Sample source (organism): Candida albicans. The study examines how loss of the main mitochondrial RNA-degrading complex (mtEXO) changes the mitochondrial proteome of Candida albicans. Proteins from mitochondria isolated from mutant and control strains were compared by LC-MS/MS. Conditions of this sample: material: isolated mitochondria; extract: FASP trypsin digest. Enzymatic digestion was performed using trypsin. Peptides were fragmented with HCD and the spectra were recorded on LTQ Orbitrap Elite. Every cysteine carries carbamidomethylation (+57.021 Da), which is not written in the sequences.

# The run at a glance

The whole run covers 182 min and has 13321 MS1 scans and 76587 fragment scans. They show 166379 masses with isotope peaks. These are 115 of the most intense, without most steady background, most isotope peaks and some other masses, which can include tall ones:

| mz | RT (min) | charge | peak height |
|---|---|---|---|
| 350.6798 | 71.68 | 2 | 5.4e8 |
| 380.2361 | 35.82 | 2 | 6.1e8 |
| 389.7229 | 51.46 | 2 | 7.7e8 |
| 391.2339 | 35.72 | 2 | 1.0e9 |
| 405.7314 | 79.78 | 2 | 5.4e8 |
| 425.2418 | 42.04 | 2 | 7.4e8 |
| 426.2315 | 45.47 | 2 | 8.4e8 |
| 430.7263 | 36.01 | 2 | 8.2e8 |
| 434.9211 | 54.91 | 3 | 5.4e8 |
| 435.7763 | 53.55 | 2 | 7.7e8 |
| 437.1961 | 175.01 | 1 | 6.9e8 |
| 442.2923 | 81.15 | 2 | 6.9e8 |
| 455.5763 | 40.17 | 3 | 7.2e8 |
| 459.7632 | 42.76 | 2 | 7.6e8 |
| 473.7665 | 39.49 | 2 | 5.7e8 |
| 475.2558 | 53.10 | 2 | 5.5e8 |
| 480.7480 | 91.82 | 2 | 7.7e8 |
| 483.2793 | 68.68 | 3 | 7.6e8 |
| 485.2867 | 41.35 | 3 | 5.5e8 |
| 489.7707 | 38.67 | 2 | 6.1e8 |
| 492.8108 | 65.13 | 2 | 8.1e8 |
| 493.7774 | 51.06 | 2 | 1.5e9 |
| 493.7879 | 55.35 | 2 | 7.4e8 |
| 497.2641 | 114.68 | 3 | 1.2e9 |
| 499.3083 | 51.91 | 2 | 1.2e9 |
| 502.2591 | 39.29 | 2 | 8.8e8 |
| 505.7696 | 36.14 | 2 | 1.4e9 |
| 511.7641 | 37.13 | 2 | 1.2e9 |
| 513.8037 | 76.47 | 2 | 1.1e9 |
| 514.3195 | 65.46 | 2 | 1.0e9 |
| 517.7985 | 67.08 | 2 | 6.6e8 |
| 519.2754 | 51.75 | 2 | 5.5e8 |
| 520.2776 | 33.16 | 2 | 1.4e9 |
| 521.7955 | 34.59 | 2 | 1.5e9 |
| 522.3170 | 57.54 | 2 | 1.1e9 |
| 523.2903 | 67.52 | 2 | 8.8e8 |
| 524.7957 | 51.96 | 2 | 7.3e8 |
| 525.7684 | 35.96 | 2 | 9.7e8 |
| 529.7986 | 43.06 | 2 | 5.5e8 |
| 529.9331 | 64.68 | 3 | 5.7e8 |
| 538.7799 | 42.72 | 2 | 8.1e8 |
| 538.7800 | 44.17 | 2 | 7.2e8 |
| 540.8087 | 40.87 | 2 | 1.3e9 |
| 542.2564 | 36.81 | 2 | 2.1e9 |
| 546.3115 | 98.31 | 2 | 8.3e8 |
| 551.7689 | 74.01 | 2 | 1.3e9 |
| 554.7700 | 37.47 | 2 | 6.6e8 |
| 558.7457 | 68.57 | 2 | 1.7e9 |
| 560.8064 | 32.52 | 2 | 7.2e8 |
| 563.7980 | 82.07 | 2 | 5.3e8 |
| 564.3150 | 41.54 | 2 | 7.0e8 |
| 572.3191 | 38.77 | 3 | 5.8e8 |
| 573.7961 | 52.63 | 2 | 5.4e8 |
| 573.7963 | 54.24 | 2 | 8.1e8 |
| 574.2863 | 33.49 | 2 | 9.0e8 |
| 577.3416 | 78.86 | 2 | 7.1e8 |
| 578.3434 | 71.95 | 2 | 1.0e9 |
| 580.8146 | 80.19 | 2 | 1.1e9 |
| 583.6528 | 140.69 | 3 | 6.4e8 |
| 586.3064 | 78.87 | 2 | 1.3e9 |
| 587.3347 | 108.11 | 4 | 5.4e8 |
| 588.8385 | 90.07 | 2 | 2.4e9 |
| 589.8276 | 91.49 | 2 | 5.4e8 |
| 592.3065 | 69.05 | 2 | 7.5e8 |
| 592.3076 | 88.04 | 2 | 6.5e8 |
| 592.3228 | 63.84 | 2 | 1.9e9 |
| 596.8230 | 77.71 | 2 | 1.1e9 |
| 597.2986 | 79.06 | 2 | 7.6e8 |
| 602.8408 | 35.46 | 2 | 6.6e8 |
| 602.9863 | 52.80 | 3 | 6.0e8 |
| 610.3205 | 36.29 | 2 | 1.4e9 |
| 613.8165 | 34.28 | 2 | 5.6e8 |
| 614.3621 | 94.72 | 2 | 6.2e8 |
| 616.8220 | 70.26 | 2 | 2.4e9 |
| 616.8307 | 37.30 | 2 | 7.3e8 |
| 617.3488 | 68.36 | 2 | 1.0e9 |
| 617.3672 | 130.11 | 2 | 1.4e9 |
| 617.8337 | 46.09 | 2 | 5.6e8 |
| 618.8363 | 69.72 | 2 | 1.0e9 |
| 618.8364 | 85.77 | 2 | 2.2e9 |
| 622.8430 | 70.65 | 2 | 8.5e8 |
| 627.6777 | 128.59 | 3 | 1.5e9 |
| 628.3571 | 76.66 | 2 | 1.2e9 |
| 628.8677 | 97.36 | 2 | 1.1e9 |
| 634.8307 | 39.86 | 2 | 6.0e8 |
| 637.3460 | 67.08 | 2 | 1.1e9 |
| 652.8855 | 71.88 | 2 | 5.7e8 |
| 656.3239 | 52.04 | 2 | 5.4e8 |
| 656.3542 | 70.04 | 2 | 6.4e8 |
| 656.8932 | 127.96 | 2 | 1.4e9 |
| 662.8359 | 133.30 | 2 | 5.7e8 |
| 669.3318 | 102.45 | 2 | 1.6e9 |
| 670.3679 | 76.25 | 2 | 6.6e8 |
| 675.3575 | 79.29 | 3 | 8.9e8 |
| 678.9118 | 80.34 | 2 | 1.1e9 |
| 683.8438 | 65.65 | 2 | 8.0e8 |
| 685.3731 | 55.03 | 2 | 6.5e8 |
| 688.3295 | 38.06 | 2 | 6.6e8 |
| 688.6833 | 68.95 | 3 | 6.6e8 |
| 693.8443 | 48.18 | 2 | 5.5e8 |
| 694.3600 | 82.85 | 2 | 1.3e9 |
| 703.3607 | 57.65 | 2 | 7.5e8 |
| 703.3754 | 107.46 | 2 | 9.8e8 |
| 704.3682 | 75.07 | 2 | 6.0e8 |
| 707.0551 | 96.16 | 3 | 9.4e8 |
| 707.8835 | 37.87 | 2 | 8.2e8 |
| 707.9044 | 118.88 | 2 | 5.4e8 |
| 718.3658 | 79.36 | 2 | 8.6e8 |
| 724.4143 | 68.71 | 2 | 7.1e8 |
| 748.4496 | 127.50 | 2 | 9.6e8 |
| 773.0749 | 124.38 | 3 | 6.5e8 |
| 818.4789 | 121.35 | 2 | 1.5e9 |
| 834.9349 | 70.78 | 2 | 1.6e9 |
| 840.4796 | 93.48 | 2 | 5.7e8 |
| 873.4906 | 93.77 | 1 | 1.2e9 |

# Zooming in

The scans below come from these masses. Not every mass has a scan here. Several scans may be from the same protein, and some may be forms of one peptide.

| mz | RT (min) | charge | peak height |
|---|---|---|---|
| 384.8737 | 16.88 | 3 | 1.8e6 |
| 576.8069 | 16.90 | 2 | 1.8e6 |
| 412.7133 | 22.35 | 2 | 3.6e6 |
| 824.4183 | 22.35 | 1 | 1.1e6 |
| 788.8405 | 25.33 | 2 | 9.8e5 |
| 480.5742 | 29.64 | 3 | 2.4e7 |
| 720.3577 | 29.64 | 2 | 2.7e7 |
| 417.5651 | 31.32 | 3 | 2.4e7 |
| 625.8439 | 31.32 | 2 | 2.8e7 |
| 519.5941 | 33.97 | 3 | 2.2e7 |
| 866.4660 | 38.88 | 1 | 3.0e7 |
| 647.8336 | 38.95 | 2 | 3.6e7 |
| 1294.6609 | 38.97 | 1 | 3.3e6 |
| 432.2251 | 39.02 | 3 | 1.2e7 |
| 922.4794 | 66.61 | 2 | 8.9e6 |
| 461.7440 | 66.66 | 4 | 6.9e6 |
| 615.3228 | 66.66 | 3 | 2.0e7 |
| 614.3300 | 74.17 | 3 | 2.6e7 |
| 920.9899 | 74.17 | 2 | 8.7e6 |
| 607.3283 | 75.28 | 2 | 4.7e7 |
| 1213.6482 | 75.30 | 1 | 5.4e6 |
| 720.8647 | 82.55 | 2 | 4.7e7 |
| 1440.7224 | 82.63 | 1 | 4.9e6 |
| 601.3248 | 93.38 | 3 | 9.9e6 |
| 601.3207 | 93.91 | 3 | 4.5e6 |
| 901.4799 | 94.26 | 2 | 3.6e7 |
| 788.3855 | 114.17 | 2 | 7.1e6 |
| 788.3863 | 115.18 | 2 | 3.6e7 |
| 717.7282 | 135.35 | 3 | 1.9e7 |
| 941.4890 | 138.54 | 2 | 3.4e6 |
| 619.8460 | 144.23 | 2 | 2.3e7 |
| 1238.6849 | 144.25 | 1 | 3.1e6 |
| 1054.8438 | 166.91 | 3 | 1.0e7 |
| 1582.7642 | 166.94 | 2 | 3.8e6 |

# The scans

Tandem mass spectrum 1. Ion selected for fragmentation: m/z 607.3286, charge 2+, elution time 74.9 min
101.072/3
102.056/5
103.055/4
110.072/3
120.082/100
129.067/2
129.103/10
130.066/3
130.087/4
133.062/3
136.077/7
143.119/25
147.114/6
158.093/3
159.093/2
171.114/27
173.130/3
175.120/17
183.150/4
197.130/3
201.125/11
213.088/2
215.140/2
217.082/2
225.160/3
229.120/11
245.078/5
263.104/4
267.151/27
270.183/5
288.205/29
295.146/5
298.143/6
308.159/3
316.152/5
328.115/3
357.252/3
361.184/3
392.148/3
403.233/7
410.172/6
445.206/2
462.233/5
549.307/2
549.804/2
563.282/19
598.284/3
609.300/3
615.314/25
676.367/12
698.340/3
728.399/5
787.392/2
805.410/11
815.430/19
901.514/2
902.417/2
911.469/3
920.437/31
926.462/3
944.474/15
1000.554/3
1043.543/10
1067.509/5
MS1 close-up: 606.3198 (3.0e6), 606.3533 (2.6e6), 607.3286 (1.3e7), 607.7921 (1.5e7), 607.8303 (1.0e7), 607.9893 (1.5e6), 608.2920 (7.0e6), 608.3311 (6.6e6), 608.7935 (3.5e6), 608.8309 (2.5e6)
Fragment assignments: 175.120 y(1) | 288.205 y(2) | 403.233 y(3) | 615.314 y(5) | 308.159 y(5)^2 | 728.399 y(6) | 815.430 y(7) | 944.474 y(8) | 1043.543 y(9) | 171.114 b(2) | 270.183 b(3) | 158.093 y(1)-NH3 | 598.284 y(5)-NH3 | 143.119 a(2) | 298.143 int. VES-H2O | 316.152 int. VES | 328.115 int. PDD | 102.056 imm E
Match: AVVESLPDDLR [confident]
Likely co-fragmented peptide: FFDEITTGER (2+), giving 295.146 b(2) | 361.184 y(3) | 410.172 b(3) | 462.233 y(4) | 563.282 y(5) | 676.367 y(6) | 805.410 y(7) | 920.437 y(8) | 1067.509 y(9)

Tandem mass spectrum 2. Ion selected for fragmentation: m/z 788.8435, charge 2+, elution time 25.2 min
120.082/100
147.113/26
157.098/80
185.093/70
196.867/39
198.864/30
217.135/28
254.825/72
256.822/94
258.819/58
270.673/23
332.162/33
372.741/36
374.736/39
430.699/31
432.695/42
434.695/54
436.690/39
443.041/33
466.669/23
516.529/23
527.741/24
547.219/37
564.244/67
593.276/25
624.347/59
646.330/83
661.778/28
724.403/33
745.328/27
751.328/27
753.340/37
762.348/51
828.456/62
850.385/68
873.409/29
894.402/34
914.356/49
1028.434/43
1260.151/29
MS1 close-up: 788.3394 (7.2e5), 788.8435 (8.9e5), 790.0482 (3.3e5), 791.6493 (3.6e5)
Fragment assignments: 147.113 y(1) | 1028.434 y(9) | 185.093 b(2) | 332.162 b(3) | 157.098 a(2) | 120.082 imm F
Match: SPFTDSNNNHDAEK via the M+1 peak [possible]

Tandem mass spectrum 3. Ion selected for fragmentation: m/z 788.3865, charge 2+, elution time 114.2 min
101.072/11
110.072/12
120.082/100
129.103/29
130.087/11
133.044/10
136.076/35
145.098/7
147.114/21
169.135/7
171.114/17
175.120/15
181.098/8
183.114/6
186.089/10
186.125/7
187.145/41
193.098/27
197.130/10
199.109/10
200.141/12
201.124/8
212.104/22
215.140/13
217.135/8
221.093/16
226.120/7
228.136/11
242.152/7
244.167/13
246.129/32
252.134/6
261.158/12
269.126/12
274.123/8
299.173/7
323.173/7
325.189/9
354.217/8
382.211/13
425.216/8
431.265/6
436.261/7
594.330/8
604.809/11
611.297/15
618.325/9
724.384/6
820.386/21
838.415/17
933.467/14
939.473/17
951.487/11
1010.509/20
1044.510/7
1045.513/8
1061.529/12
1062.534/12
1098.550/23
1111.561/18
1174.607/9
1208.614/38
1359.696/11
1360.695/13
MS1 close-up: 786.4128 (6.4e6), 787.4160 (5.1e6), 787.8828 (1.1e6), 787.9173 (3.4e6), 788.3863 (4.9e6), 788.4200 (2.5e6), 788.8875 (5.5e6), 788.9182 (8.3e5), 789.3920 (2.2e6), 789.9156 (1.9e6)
Fragment assignments: 175.120 y(1) | 425.216 y(3) | 611.297 y(4) | 724.384 y(5) | 939.473 y(7) | 1010.509 y(8) | 1111.561 y(9) | 1208.614 y(10) | 604.809 y(10)^2 | 221.093 b(2) | 193.098 a(2) | 120.082 imm F | 136.076 imm Y
Match: GYFPTATNIWYSR [confident]
Likely co-fragmented peptide: TIGGALQISDNSELR (2+), giving 215.140 b(2) | 618.325 y(5) | 820.386 y(7) | 933.467 y(8) | 1061.529 y(9) | 1174.607 y(10) | 1359.696 y(13)

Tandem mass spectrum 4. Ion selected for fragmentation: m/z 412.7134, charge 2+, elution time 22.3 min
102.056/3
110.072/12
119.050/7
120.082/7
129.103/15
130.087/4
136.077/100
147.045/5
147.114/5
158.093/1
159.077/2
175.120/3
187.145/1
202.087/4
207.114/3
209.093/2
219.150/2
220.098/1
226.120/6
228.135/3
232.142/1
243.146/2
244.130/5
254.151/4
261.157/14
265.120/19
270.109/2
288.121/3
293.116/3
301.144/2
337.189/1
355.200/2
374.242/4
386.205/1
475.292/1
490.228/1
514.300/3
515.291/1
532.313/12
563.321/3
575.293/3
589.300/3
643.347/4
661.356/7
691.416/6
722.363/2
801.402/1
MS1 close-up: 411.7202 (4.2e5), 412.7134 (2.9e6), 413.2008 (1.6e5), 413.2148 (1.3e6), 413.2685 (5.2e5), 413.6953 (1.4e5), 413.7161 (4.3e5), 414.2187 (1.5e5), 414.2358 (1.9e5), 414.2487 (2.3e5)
Fragment assignments: 147.114 y(1) | 261.157 y(2) | 374.242 y(3) | 475.292 y(4) | 532.313 y(5) | 661.356 y(6) | 293.116 b(2) | 129.103 y(1)-H2O | 130.087 y(1)-NH3 | 243.146 y(2)-H2O | 244.130 y(2)-NH3 | 514.300 y(5)-H2O | 643.347 y(6)-H2O | 265.120 a(2) | 159.077 int. GT | 228.135 int. LN | 270.109 int. EGT-H2O | 288.121 int. EGT | 386.205 int. GTLN | 102.056 imm E | 136.077 imm Y
Match: YEGTLNK [confident]

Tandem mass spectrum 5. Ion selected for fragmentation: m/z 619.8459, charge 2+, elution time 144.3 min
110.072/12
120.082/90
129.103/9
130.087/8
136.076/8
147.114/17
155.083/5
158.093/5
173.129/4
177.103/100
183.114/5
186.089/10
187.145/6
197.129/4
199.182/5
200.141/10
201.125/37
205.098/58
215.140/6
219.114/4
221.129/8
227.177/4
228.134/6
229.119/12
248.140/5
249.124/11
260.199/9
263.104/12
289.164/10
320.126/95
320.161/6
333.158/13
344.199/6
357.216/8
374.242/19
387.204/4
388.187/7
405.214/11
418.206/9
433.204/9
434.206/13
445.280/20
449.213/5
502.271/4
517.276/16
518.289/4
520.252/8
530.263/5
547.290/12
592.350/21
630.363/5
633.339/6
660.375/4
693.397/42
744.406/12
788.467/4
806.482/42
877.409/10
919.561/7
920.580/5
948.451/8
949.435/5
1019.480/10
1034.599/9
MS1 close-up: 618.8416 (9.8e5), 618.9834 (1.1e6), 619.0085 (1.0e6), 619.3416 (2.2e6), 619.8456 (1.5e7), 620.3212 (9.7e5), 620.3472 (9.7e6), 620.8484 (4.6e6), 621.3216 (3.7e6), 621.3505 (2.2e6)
Fragment assignments: 147.114 y(1) | 260.199 y(2) | 374.242 y(3) | 445.280 y(4) | 592.350 y(5) | 693.397 y(6) | 806.482 y(7) | 919.561 y(8) | 1034.599 y(9) | 205.098 b(2) | 320.126 b(3) | 129.103 y(1)-H2O | 130.087 y(1)-NH3 | 357.216 y(3)-NH3 | 788.467 y(7)-H2O | 177.103 a(2) | 158.093 int. AN-CO | 186.089 int. AN | 187.145 int. LT-CO | 197.129 int. LT-H2O | 199.182 int. IL-CO | 200.141 int. NI-CO | 201.125 int. DI-CO | 215.140 int. LT | 219.114 int. FA | 221.129 int. TF-CO | 227.177 int. IL | 228.134 int. NI | 229.119 int. DI | 249.124 int. TF | 263.104 int. FD | 320.161 int. TFA | 333.158 int. FAN | 434.206 int. TFAN | 120.082 imm F
Match: GFDILTFANIK [confident]

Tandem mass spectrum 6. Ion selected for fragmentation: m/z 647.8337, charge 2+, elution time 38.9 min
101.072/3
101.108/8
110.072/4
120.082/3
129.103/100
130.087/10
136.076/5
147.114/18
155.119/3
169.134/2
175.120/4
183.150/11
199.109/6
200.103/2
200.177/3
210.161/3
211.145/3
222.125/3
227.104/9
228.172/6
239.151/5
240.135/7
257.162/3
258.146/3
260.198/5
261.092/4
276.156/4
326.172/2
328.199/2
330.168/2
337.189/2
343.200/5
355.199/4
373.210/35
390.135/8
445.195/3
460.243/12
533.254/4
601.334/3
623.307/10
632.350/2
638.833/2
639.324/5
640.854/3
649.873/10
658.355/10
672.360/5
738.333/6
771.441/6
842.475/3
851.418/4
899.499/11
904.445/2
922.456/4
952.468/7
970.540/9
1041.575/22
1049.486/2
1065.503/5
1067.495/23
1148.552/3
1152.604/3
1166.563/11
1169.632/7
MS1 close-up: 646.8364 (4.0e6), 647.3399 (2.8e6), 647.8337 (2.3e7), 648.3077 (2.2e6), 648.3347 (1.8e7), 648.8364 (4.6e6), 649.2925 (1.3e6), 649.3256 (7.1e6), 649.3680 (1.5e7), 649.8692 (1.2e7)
Fragment assignments: 147.114 y(1) | 276.156 y(2) | 373.210 y(3) | 460.243 y(4) | 623.307 y(5) | 738.333 y(6) | 851.418 y(7) | 952.468 y(8) | 1067.495 y(9) | 1166.563 y(10) | 228.172 b(2) | 343.200 b(3) | 672.360 b(6) | 922.456 b(8) | 1148.552 b(10) | 129.103 y(1)-H2O | 130.087 y(1)-NH3 | 258.146 y(2)-H2O | 355.199 y(3)-H2O | 1049.486 y(9)-H2O | 210.161 b(2)-H2O | 211.145 b(2)-NH3 | 326.172 b(3)-NH3 | 904.445 b(8)-H2O | 101.108 a(1) | 200.177 a(2) | 638.833 prec-H2O^2 | 639.324 prec-NH3^2 | 199.109 int. PE-CO | 227.104 int. PE | 330.168 int. DTL | 445.195 int. DTLD | 136.076 imm Y
Match: KVDTLDYSPEK [confident]

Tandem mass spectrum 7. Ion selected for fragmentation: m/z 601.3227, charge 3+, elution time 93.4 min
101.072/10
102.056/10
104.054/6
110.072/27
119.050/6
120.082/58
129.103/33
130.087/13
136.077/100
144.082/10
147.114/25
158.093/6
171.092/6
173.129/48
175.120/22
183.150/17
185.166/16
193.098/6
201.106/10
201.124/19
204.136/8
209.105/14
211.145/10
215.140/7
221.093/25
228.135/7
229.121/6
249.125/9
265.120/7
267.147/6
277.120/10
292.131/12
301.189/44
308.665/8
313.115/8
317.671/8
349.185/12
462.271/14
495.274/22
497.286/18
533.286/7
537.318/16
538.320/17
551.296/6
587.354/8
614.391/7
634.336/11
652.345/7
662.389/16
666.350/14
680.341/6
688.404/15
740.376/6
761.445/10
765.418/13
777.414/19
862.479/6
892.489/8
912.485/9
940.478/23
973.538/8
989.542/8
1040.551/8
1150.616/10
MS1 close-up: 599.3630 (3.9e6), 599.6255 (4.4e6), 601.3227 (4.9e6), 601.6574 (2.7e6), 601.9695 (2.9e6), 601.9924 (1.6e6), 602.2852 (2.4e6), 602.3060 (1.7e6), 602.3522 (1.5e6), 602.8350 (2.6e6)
Fragment assignments: 175.120 y(1) | 349.185 y(3) | 462.271 y(4) | 662.389 y(6) | 777.414 y(7) | 940.478 y(8) | 1150.616 y(10) | 209.105 b(2) | 551.296 b(5) | 652.345 b(6) | 862.479 b(8) | 158.093 y(1)-NH3 | 533.286 b(5)-H2O | 267.147 b(5)-H2O^2 | 634.336 b(6)-H2O | 317.671 b(6)-H2O^2 | 101.072 imm Q | 110.072 imm H | 136.077 imm Y
Match: HALQTTPLYDSLLSSR [confident]

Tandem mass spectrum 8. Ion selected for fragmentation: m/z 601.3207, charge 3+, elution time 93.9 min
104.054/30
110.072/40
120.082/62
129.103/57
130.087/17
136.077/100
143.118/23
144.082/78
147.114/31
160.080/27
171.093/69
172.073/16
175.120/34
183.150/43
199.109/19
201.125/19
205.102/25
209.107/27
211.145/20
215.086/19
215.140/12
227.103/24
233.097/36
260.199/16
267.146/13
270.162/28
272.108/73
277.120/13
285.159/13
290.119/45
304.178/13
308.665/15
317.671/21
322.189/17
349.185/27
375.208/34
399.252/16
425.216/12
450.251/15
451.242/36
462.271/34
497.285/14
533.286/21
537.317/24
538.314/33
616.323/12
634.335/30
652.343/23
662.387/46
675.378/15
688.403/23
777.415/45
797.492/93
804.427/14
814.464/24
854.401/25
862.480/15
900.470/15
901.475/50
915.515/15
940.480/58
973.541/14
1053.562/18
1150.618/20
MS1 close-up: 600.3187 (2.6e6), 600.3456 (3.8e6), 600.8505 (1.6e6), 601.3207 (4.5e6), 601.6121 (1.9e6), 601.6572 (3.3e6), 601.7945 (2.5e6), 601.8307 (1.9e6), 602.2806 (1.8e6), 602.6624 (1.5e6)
The same precursor as scan 7. Shared peaks include scan 7's b(8), y(1), y(3), y(4), y(6), y(7), y(8) and y(10).
Fragment assignments: 175.120 y(1) | 349.185 y(3) | 462.271 y(4) | 662.387 y(6) | 777.415 y(7) | 940.480 y(8) | 1053.562 y(9) | 1150.618 y(10) | 209.107 b(2) | 322.189 b(3) | 450.251 b(4) | 652.343 b(6) | 375.208 b(7)^2 | 862.480 b(8) | 304.178 b(3)-H2O | 533.286 b(5)-H2O | 267.146 b(5)-H2O^2 | 634.335 b(6)-H2O | 317.671 b(6)-H2O^2 | 901.475 prec^2 | 110.072 imm H | 136.077 imm Y
Match: HALQTTPLYDSLLSSR [confident]

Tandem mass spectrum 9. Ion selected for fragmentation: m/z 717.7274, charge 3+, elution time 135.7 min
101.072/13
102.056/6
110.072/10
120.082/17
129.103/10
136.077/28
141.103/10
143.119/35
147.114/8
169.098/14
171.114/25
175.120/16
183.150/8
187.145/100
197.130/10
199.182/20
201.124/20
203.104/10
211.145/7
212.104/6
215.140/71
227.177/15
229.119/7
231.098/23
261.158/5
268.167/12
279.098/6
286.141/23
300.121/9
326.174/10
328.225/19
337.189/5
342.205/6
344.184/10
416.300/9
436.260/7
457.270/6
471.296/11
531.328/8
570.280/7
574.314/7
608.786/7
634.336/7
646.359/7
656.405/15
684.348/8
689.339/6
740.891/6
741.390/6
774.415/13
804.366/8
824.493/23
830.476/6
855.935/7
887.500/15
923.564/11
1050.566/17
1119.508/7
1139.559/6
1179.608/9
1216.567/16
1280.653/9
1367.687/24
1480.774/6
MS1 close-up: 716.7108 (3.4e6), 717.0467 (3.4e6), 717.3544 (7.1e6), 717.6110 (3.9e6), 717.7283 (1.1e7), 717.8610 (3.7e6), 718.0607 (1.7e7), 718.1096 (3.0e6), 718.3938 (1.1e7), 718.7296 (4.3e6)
Fragment assignments: 175.120 y(1) | 416.300 y(3) | 531.328 y(4) | 646.359 y(5) | 774.415 y(6) | 887.500 y(7) | 1050.566 y(8) | 1179.608 y(9) | 1280.653 y(10) | 1367.687 y(11) | 684.348 y(11)^2 | 1480.774 y(12) | 740.891 y(12)^2 | 855.935 y(14)^2 | 215.140 b(2) | 328.225 b(3) | 197.130 b(2)-H2O | 187.145 a(2) | 199.182 int. LL-CO | 201.124 int. IS | 203.104 int. TE-CO | 227.177 int. LL | 231.098 int. TE | 326.174 int. LTE-H2O | 344.184 int. LTE | 457.270 int. LLTE | 101.072 imm Q | 102.056 imm E | 136.077 imm Y | 741.390 y(12)^2 M+1
Match: TLLLTEISTEYLQDDKLR [confident]

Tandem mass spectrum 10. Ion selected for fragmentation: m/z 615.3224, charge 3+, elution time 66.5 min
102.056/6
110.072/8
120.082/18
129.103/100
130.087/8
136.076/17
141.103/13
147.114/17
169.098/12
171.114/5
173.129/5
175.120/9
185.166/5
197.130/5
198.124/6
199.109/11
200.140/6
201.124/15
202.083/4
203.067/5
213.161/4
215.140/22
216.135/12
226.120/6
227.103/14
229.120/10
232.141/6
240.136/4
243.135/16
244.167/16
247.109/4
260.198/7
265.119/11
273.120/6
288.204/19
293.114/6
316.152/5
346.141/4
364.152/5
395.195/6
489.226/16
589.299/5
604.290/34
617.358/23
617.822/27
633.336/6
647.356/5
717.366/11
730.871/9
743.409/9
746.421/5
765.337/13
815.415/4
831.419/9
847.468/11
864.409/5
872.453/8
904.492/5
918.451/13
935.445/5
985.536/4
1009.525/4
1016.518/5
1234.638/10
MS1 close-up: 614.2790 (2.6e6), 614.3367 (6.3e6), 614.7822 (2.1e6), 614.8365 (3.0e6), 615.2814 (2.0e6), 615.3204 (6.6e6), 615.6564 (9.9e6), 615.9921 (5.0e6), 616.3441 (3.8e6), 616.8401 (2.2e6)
Fragment assignments: 147.114 y(1) | 260.198 y(2) | 1009.525 y(8) | 1234.638 y(10) | 617.822 y(10)^2 | 730.871 y(12)^2 | 216.135 b(2) | 129.103 y(1)-H2O | 130.087 y(1)-NH3 | 198.124 b(2)-H2O | 199.109 b(2)-NH3 | 102.056 imm E | 136.076 imm Y
Match: SKPAPEPQDDIDKYLK [probable]
Likely co-fragmented peptide: EYAVFEPGCR (2+), giving 175.120 y(1) | 293.114 b(2) | 364.152 b(3) | 489.226 y(4) | 765.337 y(6) | 864.409 y(7) | 935.445 y(8)

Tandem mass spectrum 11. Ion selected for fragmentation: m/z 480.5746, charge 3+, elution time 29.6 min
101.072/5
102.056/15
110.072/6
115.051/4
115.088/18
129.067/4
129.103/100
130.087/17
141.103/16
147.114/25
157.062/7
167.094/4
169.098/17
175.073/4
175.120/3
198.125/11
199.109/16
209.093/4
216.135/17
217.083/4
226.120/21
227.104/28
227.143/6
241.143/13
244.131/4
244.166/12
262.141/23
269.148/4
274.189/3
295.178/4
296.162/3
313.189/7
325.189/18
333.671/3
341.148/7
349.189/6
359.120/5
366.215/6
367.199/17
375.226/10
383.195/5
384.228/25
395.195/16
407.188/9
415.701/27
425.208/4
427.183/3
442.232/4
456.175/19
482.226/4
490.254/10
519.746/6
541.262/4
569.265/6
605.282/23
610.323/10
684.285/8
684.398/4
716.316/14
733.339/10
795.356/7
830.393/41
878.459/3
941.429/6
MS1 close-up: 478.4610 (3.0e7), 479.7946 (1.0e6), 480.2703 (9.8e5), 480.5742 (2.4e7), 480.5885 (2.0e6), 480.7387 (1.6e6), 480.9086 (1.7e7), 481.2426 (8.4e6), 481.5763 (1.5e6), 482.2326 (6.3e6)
Against scan 10, this peptide measures about 404.24 Da lighter. Recurring here: that scan's b(2) and y(1). Moved by the same mass, divided by the ion's charge: that scan's y(8) to 605.282 (y(5) here), y(10) to 830.393 (y(7) here), y(10)^2 to 415.701 (y(7)^2 here).
Fragment assignments: 147.114 y(1) | 262.141 y(2) | 375.226 y(3) | 490.254 y(4) | 605.282 y(5) | 733.339 y(6) | 830.393 y(7) | 415.701 y(7)^2 | 216.135 b(2) | 313.189 b(3) | 384.228 b(4) | 241.143 b(5)^2 | 610.323 b(6) | 129.103 y(1)-H2O | 130.087 y(1)-NH3 | 244.131 y(2)-H2O | 716.316 y(6)-NH3 | 407.188 y(7)-NH3^2 | 941.429 y(8)-H2O | 519.746 y(9)-H2O^2 | 198.125 b(2)-H2O | 199.109 b(2)-NH3 | 295.178 b(3)-H2O | 296.162 b(3)-NH3 | 366.215 b(4)-H2O | 367.199 b(4)-NH3 | 141.103 int. PA-CO | 169.098 int. PA | 209.093 int. PE-H2O | 226.120 int. PQ | 227.104 int. PE | 341.148 int. PQD | 359.120 int. QDD | 395.195 int. PAPE | 456.175 int. PQDD | 684.285 int. PQDDID | 101.072 imm Q | 102.056 imm E
Match: SKPAPEPQDDIDK [confident]

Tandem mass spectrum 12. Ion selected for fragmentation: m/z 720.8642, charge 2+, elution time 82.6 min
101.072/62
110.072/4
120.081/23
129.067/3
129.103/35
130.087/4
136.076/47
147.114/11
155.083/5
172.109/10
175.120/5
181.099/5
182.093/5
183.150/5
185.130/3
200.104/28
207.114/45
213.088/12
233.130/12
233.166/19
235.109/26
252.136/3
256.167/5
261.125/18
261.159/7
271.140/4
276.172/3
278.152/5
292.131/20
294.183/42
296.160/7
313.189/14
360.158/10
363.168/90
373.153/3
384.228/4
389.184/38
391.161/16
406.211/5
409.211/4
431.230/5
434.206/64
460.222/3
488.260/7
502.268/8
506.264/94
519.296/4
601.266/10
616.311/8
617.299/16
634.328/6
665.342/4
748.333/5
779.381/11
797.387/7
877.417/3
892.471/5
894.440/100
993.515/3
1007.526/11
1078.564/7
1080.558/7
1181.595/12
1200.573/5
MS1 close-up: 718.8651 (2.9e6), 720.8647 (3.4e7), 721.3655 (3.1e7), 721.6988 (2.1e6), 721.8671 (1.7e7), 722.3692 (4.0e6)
Fragment assignments: 147.114 y(1) | 294.183 y(2) | 409.211 y(3) | 506.264 y(4) | 634.328 y(5) | 797.387 y(6) | 894.440 y(7) | 1007.526 y(8) | 1078.564 y(9) | 235.109 b(2) | 363.168 b(3) | 434.206 b(4) | 129.103 y(1)-H2O | 130.087 y(1)-NH3 | 276.172 y(2)-H2O | 616.311 y(5)-H2O | 617.299 y(5)-NH3 | 779.381 y(6)-H2O | 877.417 y(7)-NH3 | 207.114 a(2) | 406.211 a(4) | 172.109 int. QA-CO | 185.130 int. AI | 200.104 int. QA | 213.088 int. PD | 233.130 int. PY-CO | 261.125 int. PY | 292.131 int. YQ | 313.189 int. QAI | 360.158 int. PDF | 389.184 int. PYQ | 502.268 int. IPYQ | 601.266 int. PYQPD | 748.333 int. PYQPDF | 101.072 imm Q | 120.081 imm F | 136.076 imm Y
Match: AYQAIPYQPDFK [confident]

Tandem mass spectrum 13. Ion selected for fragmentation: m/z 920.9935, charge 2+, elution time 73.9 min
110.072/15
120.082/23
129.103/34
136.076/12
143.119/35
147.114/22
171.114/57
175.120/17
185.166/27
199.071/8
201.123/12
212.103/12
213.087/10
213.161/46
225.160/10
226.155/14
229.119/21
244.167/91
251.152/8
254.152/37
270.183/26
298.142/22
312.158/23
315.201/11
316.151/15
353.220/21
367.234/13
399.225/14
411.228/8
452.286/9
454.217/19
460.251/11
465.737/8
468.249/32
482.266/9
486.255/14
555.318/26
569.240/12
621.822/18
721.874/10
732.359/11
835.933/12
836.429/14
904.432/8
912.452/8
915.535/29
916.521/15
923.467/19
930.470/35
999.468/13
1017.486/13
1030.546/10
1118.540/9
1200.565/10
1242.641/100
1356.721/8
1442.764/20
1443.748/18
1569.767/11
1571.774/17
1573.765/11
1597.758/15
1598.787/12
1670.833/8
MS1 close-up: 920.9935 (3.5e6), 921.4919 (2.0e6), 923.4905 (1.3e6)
Relative to scan 1, this peptide measures about 627.33 Da heavier. The peaks in common include that scan's b(2) and b(3). Moved by the same mass, divided by the ion's charge: scan 1's y(2) to 915.535 (y(8) here), y(3) to 1030.546 (y(9) here), y(5) to 1242.641 (y(11) here), y(5)^2 to 621.822 (y(11)^2 here), y(7) to 1442.764 (y(13) here).
Fragment assignments: 147.114 y(1) | 244.167 y(2) | 315.201 y(3) | 915.535 y(8) | 1030.546 y(9) | 1242.641 y(11) | 621.822 y(11)^2 | 1442.764 y(13) | 721.874 y(13)^2 | 1571.774 y(14) | 1670.833 y(15) | 835.933 y(15)^2 | 171.114 b(2) | 270.183 b(3) | 399.225 b(4) | 486.255 b(5) | 129.103 y(1)-H2O | 226.155 y(2)-H2O | 468.249 b(5)-H2O | 143.119 a(2) | 201.123 int. SL | 213.087 int. PD | 229.119 int. VE | 298.142 int. VES-H2O | 316.151 int. VES | 836.429 y(15)^2 M+1
Match: AVVESLPDDLRTETAPK [confident]

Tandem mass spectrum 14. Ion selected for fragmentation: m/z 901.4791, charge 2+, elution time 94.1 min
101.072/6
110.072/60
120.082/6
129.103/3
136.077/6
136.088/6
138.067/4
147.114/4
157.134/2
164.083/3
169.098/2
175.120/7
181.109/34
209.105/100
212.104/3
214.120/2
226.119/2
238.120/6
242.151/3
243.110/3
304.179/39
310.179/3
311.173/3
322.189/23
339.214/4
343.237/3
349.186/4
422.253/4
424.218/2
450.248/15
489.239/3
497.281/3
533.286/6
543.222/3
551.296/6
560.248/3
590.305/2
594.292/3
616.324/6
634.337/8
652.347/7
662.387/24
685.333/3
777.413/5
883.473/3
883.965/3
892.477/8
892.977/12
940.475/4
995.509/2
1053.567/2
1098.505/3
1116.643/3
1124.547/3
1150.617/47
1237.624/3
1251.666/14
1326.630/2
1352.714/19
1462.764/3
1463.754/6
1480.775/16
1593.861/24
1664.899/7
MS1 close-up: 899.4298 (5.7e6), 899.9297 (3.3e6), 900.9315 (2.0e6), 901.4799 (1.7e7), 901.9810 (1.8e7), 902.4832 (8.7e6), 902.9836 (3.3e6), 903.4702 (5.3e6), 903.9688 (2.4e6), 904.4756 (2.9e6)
The same neutral mass as scan 7, in a different charge state. Shared peaks include that scan's b(5), b(6), y(1), y(3), y(6), y(7), y(8) and y(10).
Fragment assignments: 175.120 y(1) | 349.186 y(3) | 662.387 y(6) | 777.413 y(7) | 940.475 y(8) | 1053.567 y(9) | 1150.617 y(10) | 1251.666 y(11) | 1352.714 y(12) | 1480.775 y(13) | 1593.861 y(14) | 1664.899 y(15) | 209.105 b(2) | 322.189 b(3) | 450.248 b(4) | 551.296 b(5) | 652.347 b(6) | 1462.764 y(13)-H2O | 1463.754 y(13)-NH3 | 304.179 b(3)-H2O | 533.286 b(5)-H2O | 634.337 b(6)-H2O | 181.109 a(2) | 422.253 a(4) | 892.477 prec-H2O^2 | 242.151 int. LQ | 489.239 int. PLYD | 101.072 imm Q | 110.072 imm H | 136.077 imm Y | 892.977 prec-H2O^2 M+1
Match: HALQTTPLYDSLLSSR [confident]

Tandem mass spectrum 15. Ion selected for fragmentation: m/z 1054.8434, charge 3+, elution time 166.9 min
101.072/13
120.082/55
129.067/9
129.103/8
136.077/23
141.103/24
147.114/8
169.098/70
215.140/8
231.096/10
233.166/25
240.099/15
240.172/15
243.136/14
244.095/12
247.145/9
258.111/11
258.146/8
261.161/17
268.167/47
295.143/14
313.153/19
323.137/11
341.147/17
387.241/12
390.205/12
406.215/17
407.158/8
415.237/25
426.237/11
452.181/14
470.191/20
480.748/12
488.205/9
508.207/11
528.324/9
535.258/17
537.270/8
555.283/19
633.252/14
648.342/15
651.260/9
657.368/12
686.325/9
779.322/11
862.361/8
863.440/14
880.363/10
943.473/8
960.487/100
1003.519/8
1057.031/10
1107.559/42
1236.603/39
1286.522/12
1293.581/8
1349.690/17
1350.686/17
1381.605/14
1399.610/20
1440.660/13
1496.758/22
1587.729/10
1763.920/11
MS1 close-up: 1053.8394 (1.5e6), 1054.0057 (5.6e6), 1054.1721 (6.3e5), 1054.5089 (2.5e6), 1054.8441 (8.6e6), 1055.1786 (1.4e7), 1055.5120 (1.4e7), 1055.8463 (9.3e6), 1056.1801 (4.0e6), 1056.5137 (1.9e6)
Fragment assignments: 147.114 y(1) | 406.215 y(3) | 535.258 y(4) | 648.342 y(5) | 863.440 y(7) | 960.487 y(8) | 480.748 y(8)^2 | 1107.559 y(9) | 1236.603 y(10) | 1349.690 y(11) | 1496.758 y(12) | 1763.920 y(15) | 258.111 b(2) | 488.205 b(4) | 651.260 b(5) | 779.322 b(6) | 1286.522 b(10) | 1399.610 b(11) | 129.103 y(1)-H2O | 258.146 y(2)-NH3 | 240.099 b(2)-H2O | 341.147 b(3)-H2O | 470.191 b(4)-H2O | 633.252 b(5)-H2O | 862.361 b(7)-H2O | 1381.605 b(11)-H2O | 141.103 int. PA-CO | 169.098 int. PA | 215.140 int. IE-CO | 233.166 int. FI-CO | 243.136 int. IE | 244.095 int. DQ | 247.145 int. VF | 261.161 int. FI | 268.167 int. PAV | 295.143 int. PSQ-H2O | 313.153 int. PSQ | 390.205 int. FIE | 407.158 int. YDQ | 415.237 int. PAVF | 426.237 int. PSQL | 508.207 int. QTYD | 528.324 int. PAVFI | 555.283 int. PSQLE | 657.368 int. PAVFIE | 686.325 int. PSQLEM | 101.072 imm Q | 120.082 imm F | 136.077 imm Y | 1350.686 y(11) M+1
Match: EQTEYQTYDQLPAVFIEFPSQLEMQK [confident]

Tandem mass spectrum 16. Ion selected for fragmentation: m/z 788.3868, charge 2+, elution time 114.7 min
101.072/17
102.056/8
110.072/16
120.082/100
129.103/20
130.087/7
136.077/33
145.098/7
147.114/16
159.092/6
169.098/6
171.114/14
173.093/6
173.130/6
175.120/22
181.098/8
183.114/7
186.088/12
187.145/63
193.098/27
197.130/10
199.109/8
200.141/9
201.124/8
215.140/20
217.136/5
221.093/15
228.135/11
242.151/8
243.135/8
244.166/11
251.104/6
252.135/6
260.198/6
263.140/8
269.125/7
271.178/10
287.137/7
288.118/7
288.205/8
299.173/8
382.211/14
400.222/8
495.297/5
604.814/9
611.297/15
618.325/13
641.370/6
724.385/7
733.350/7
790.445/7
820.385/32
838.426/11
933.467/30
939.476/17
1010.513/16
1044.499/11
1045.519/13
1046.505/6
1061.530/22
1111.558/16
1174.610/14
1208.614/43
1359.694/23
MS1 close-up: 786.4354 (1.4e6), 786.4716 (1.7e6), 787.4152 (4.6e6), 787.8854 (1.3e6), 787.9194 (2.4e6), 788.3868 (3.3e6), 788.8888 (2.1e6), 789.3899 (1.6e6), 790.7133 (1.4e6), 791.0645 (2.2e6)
Same precursor as scan 3. Shared peaks include scan 3's y(1), y(4), y(5), y(7), y(8), y(9), y(10) and y(10)^2.
Fragment assignments: 175.120 y(1) | 611.297 y(4) | 724.385 y(5) | 838.426 y(6) | 939.476 y(7) | 1010.513 y(8) | 1111.558 y(9) | 1208.614 y(10) | 604.814 y(10)^2 | 221.093 b(2) | 193.098 a(2) | 269.125 int. ATN-H2O | 287.137 int. ATN | 120.082 imm F | 136.077 imm Y | 159.092 imm W
Match: GYFPTATNIWYSR [confident]
Likely co-fragmented peptide: TIGGALQISDNSELR (2+), giving 215.140 b(2) | 288.205 y(2) | 400.222 b(5) | 618.325 y(5) | 641.370 b(7) | 733.350 y(6) | 820.385 y(7) | 933.467 y(8) | 1061.530 y(9) | 1174.610 y(10) | 1359.694 y(13)

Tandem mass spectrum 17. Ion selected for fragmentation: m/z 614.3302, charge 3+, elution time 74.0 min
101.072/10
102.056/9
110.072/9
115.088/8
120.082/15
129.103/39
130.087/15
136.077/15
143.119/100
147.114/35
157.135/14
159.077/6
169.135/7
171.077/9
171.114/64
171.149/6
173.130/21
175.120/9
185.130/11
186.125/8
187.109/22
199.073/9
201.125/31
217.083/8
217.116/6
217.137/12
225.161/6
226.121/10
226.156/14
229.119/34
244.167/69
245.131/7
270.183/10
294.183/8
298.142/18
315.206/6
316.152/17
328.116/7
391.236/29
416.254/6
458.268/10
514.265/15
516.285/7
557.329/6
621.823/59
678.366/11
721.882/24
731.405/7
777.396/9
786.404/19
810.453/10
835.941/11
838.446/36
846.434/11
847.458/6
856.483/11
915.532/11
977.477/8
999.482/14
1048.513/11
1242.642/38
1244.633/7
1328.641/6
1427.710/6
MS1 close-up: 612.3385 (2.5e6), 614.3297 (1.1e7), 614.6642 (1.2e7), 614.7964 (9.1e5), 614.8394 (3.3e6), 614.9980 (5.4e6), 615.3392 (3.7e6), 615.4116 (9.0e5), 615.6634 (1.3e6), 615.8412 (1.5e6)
The same neutral mass as scan 13, in a different charge state and at about the same time. Recurring here: that scan's y(1), y(2), y(3), y(8), y(11), y(11)^2, y(13)^2 and y(15)^2.
Fragment assignments: 147.114 y(1) | 244.167 y(2) | 315.206 y(3) | 416.254 y(4) | 915.532 y(8) | 458.268 y(8)^2 | 1242.642 y(11) | 621.823 y(11)^2 | 678.366 y(12)^2 | 721.882 y(13)^2 | 786.404 y(14)^2 | 835.941 y(15)^2 | 171.114 b(2) | 270.183 b(3) | 129.103 y(1)-H2O | 130.087 y(1)-NH3 | 226.156 y(2)-H2O | 777.396 y(14)-H2O^2 | 143.119 a(2) | 173.130 int. SL-CO | 199.073 int. ES-H2O | 201.125 int. SL | 217.083 int. ES | 229.119 int. VE | 298.142 int. VES-H2O | 316.152 int. VES | 328.116 int. PDD | 102.056 imm E
Match: AVVESLPDDLRTETAPK [confident]

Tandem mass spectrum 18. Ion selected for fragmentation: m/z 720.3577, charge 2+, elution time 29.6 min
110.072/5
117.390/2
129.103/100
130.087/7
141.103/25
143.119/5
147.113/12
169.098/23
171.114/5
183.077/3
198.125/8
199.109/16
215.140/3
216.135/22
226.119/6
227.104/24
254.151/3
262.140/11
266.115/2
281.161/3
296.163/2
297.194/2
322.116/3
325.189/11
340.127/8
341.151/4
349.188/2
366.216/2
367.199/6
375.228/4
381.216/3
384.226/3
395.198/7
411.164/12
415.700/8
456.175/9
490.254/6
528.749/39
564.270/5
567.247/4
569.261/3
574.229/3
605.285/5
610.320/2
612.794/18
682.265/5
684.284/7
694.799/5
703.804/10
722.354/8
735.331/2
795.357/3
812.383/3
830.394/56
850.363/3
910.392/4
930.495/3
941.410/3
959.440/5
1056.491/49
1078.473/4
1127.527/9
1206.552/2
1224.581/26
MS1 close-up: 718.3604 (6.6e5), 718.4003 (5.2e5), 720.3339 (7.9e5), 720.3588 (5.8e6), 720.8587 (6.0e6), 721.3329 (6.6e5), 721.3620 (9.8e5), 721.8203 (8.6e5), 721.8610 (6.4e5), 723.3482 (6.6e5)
Same neutral mass as scan 11, at another charge and at about the same time. The peaks in common include scan 11's b(6), y(1), y(2), y(3), y(4), y(5), y(7) and y(7)^2.
Fragment assignments: 147.113 y(1) | 262.140 y(2) | 375.228 y(3) | 490.254 y(4) | 605.285 y(5) | 830.394 y(7) | 415.700 y(7)^2 | 959.440 y(8) | 1056.491 y(9) | 528.749 y(9)^2 | 1127.527 y(10) | 564.270 y(10)^2 | 1224.581 y(11) | 612.794 y(11)^2 | 216.135 b(2) | 384.226 b(4) | 610.320 b(6) | 129.103 y(1)-H2O | 130.087 y(1)-NH3 | 812.383 y(7)-H2O | 198.125 b(2)-H2O | 199.109 b(2)-NH3 | 296.163 b(3)-NH3 | 366.216 b(4)-H2O | 367.199 b(4)-NH3 | 141.103 int. PA-CO | 169.098 int. PA | 226.119 int. PQ | 227.104 int. PE | 297.194 int. KPA | 395.198 int. PAPE | 456.175 int. PQDD | 567.247 int. PEPQD | 569.261 int. PQDDI | 684.284 int. PQDDID
Match: SKPAPEPQDDIDK [confident]

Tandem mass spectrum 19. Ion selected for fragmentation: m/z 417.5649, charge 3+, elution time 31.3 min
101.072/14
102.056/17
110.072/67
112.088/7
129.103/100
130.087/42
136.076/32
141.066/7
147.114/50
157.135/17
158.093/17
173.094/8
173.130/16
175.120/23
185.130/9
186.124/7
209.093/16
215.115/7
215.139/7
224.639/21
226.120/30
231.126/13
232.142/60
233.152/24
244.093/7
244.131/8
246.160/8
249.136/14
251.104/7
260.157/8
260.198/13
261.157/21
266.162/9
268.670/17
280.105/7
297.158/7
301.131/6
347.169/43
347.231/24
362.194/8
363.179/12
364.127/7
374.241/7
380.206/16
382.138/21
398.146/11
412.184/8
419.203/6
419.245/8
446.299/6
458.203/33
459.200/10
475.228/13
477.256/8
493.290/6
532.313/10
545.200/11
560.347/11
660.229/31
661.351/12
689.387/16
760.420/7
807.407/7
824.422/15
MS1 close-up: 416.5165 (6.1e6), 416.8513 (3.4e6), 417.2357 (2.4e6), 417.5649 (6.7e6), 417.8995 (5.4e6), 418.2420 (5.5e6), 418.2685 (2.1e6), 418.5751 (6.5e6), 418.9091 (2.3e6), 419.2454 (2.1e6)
Relative to scan 4, this peptide measures about 426.26 Da heavier. The peaks in common include scan 4's y(1), y(2), y(3), y(5) and y(6).
Fragment assignments: 147.114 y(1) | 261.157 y(2) | 374.241 y(3) | 532.313 y(5) | 661.351 y(6) | 824.422 y(7) | 185.130 b(2) | 129.103 y(1)-H2O | 130.087 y(1)-NH3 | 244.131 y(2)-NH3 | 157.135 a(2) | 102.056 imm E | 136.076 imm Y
Match: LANKYEGTLNK [confident]

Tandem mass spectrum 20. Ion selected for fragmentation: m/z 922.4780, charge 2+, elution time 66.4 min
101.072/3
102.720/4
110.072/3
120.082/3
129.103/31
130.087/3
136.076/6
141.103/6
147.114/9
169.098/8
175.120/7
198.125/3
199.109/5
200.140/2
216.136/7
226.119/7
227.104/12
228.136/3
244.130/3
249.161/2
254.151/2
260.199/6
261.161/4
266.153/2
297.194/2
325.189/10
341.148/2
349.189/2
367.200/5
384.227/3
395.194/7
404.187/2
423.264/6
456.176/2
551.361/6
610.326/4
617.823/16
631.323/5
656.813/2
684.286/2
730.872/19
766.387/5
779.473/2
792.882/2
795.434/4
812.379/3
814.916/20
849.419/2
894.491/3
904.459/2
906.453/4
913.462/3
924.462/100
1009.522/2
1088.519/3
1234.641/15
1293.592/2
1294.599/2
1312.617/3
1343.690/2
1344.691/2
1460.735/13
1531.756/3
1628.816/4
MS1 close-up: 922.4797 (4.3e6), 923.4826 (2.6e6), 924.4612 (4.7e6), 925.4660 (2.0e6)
Same neutral mass as scan 10, at another charge and at about the same time. Recurring here: that scan's b(2), y(1), y(2), y(8), y(10), y(10)^2 and y(12)^2.
Fragment assignments: 147.114 y(1) | 260.199 y(2) | 423.264 y(3) | 551.361 y(4) | 779.473 y(6) | 894.491 y(7) | 1009.522 y(8) | 1234.641 y(10) | 617.823 y(10)^2 | 1460.735 y(12) | 730.872 y(12)^2 | 1531.756 y(13) | 766.387 y(13)^2 | 1628.816 y(14) | 814.916 y(14)^2 | 216.136 b(2) | 384.227 b(4) | 610.326 b(6) | 1293.592 b(12) | 792.882 b(14)^2 | 849.419 b(15)^2 | 129.103 y(1)-H2O | 130.087 y(1)-NH3 | 198.125 b(2)-H2O | 199.109 b(2)-NH3 | 367.200 b(4)-NH3 | 913.462 prec-H2O^2 | 266.153 int. PAP | 297.194 int. KPA | 341.148 int. PQD | 395.194 int. PAPE | 456.176 int. PQDD | 684.286 int. PQDDID | 101.072 imm Q | 136.076 imm Y | 1294.599 b(12) M+1
Match: SKPAPEPQDDIDKYLK [confident]

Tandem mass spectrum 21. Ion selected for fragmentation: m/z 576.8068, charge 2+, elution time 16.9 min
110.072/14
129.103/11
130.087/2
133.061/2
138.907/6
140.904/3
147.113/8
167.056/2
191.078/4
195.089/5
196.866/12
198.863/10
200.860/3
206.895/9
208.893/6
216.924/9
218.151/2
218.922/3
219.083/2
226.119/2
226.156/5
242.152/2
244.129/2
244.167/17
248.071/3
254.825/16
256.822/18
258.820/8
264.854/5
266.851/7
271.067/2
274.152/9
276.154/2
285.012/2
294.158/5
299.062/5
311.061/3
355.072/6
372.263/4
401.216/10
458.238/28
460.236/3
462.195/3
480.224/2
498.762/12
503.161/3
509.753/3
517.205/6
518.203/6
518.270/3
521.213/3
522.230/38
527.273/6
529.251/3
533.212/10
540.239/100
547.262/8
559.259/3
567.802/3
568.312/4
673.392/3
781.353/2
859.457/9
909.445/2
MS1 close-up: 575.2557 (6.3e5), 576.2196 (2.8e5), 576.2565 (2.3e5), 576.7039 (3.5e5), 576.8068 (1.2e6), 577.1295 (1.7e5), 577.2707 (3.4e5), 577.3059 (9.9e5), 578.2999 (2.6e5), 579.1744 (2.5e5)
Fragment assignments: 147.113 y(1) | 244.167 y(2) | 372.263 y(3) | 673.392 y(6) | 859.457 y(8) | 498.762 y(9)^2 | 527.273 y(10)^2 | 294.158 b(3) | 480.224 b(5) | 781.353 b(8) | 909.445 b(9) | 130.087 y(1)-NH3 | 226.156 y(2)-H2O | 518.270 y(10)-H2O^2 | 129.103 a(2) | 567.802 prec-H2O^2 | 110.072 imm H
Match: VGHGESVDKPK [confident]

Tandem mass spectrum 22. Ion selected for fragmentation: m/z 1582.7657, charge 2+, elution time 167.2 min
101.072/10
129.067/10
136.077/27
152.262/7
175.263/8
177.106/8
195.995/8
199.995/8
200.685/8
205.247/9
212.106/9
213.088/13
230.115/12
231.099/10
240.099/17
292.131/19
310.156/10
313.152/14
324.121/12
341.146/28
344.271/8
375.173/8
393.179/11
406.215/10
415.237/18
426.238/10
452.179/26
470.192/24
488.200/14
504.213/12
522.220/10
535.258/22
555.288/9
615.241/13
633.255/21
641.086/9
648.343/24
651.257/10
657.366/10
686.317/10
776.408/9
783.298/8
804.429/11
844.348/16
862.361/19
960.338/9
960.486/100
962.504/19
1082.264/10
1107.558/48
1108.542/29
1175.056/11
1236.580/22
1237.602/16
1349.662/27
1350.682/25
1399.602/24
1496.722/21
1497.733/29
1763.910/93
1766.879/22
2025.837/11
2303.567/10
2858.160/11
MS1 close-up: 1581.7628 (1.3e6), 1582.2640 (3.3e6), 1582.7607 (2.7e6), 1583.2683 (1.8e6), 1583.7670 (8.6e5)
Fragment assignments: 406.215 y(3) | 535.258 y(4) | 648.343 y(5) | 776.408 y(6) | 960.486 y(8) | 1107.558 y(9) | 1236.580 y(10) | 1349.662 y(11) | 1496.722 y(12) | 1763.910 y(15) | 488.200 b(4) | 651.257 b(5) | 1399.602 b(11) | 240.099 b(2)-H2O | 341.146 b(3)-H2O | 470.192 b(4)-H2O | 633.255 b(5)-H2O | 862.361 b(7)-H2O | 230.115 a(2) | 213.088 int. TE-H2O | 231.099 int. TE | 292.131 int. YQ | 313.152 int. PSQ | 393.179 int. YQT | 415.237 int. PAVF | 426.238 int. PSQL | 522.220 int. QTEY | 657.366 int. PAVFIE | 686.317 int. PSQLEM | 101.072 imm Q | 136.077 imm Y | 1497.733 y(12) M+1
Match: EQTEYQTYDQLPAVFIEFPSQLEMQK via the M+2 peak [probable]

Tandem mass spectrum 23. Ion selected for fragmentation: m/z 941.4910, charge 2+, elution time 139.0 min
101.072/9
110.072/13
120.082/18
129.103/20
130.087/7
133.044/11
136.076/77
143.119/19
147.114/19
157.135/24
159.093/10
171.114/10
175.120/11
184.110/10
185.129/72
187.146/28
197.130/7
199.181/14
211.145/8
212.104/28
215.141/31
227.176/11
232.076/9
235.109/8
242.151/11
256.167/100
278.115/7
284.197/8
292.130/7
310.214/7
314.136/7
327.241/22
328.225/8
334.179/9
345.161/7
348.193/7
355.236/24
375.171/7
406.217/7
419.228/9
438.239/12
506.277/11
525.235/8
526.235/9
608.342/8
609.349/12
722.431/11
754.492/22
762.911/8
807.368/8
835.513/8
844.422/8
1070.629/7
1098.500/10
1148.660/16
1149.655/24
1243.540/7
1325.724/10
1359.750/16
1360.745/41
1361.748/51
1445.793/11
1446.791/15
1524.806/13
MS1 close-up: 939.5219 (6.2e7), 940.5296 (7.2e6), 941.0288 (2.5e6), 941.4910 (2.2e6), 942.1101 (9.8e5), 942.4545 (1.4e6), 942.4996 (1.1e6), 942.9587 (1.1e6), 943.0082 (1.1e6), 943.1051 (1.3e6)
Against scan 9, the neutral mass is about 269.19 Da lighter. The peaks in common include scan 9's b(2) and b(3). Moved by the same mass: that scan's y(11) to 1098.500 (y(9) here).
Fragment assignments: 147.114 y(1) | 1098.500 y(9) | 215.141 b(2) | 328.225 b(3) | 129.103 y(1)-H2O | 130.087 y(1)-NH3 | 197.130 b(2)-H2O | 310.214 b(3)-H2O | 1359.750 b(12)-H2O | 187.146 a(2) | 101.072 imm Q | 136.076 imm Y
Match: TLLLTEISTEYLQDDK [probable]

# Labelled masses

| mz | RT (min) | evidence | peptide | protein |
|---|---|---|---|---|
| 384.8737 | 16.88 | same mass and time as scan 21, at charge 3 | VGHGESVDKPK | a variant or close relative of PHM7 |
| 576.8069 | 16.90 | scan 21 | VGHGESVDKPK | a variant or close relative of PHM7 |
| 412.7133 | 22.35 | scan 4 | YEGTLNK | PHM7 |
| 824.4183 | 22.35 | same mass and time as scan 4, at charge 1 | YEGTLNK | PHM7 |
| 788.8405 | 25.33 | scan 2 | SPFTDSNNNHDAEK via the M+1 peak (only a guess) | a variant or close relative of PHM7, if the peptide is right |
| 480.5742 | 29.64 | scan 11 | SKPAPEPQDDIDK | PHM7 |
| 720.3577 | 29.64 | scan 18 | SKPAPEPQDDIDK | PHM7 |
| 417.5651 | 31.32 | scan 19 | LANKYEGTLNK | PHM7 |
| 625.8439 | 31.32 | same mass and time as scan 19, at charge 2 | LANKYEGTLNK | PHM7 |
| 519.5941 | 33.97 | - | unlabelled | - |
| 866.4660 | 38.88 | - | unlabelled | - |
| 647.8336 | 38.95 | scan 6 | KVDTLDYSPEK | PHM7 |
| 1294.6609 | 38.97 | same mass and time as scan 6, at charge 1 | KVDTLDYSPEK | PHM7 |
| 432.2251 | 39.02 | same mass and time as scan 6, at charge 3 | KVDTLDYSPEK | PHM7 |
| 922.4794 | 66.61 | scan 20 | SKPAPEPQDDIDKYLK | PHM7 |
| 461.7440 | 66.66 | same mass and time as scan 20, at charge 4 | SKPAPEPQDDIDKYLK | PHM7 |
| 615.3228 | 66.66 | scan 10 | SKPAPEPQDDIDKYLK | PHM7 |
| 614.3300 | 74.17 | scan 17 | AVVESLPDDLRTETAPK | PHM7 |
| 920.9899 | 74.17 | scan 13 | AVVESLPDDLRTETAPK | PHM7 |
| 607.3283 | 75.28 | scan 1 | AVVESLPDDLR | PHM7 |
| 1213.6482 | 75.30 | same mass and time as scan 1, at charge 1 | AVVESLPDDLR | PHM7 |
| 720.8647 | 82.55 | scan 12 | AYQAIPYQPDFK | PHM7 |
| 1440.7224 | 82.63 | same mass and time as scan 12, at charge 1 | AYQAIPYQPDFK | PHM7 |
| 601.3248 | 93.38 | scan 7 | HALQTTPLYDSLLSSR | PHM7 |
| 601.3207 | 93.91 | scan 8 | HALQTTPLYDSLLSSR | PHM7 |
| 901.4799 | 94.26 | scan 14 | HALQTTPLYDSLLSSR | PHM7 |
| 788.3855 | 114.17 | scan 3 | GYFPTATNIWYSR | PHM7 |
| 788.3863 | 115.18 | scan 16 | GYFPTATNIWYSR | PHM7 |
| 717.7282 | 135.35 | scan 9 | TLLLTEISTEYLQDDKLR | PHM7 |
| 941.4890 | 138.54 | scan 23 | TLLLTEISTEYLQDDK | PHM7 |
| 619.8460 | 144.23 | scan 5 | GFDILTFANIK | PHM7 |
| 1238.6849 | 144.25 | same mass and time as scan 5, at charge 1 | GFDILTFANIK | PHM7 |
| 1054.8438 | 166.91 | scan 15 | EQTEYQTYDQLPAVFIEFPSQLEMQK | PHM7 |
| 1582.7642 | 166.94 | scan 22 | EQTEYQTYDQLPAVFIEFPSQLEMQK via the M+2 peak | PHM7 |

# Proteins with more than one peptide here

- Scans 1, 3, 4, 5, 6, 7, 8, 9, 10, 11, 12, 13, 14, 15, 16, 17, 18, 19, 20, 21, 22 and 23: 15 peptides of Phm7p (PHM7, A0A1D8PI19) or of its close relatives. Scan 2 may belong here too.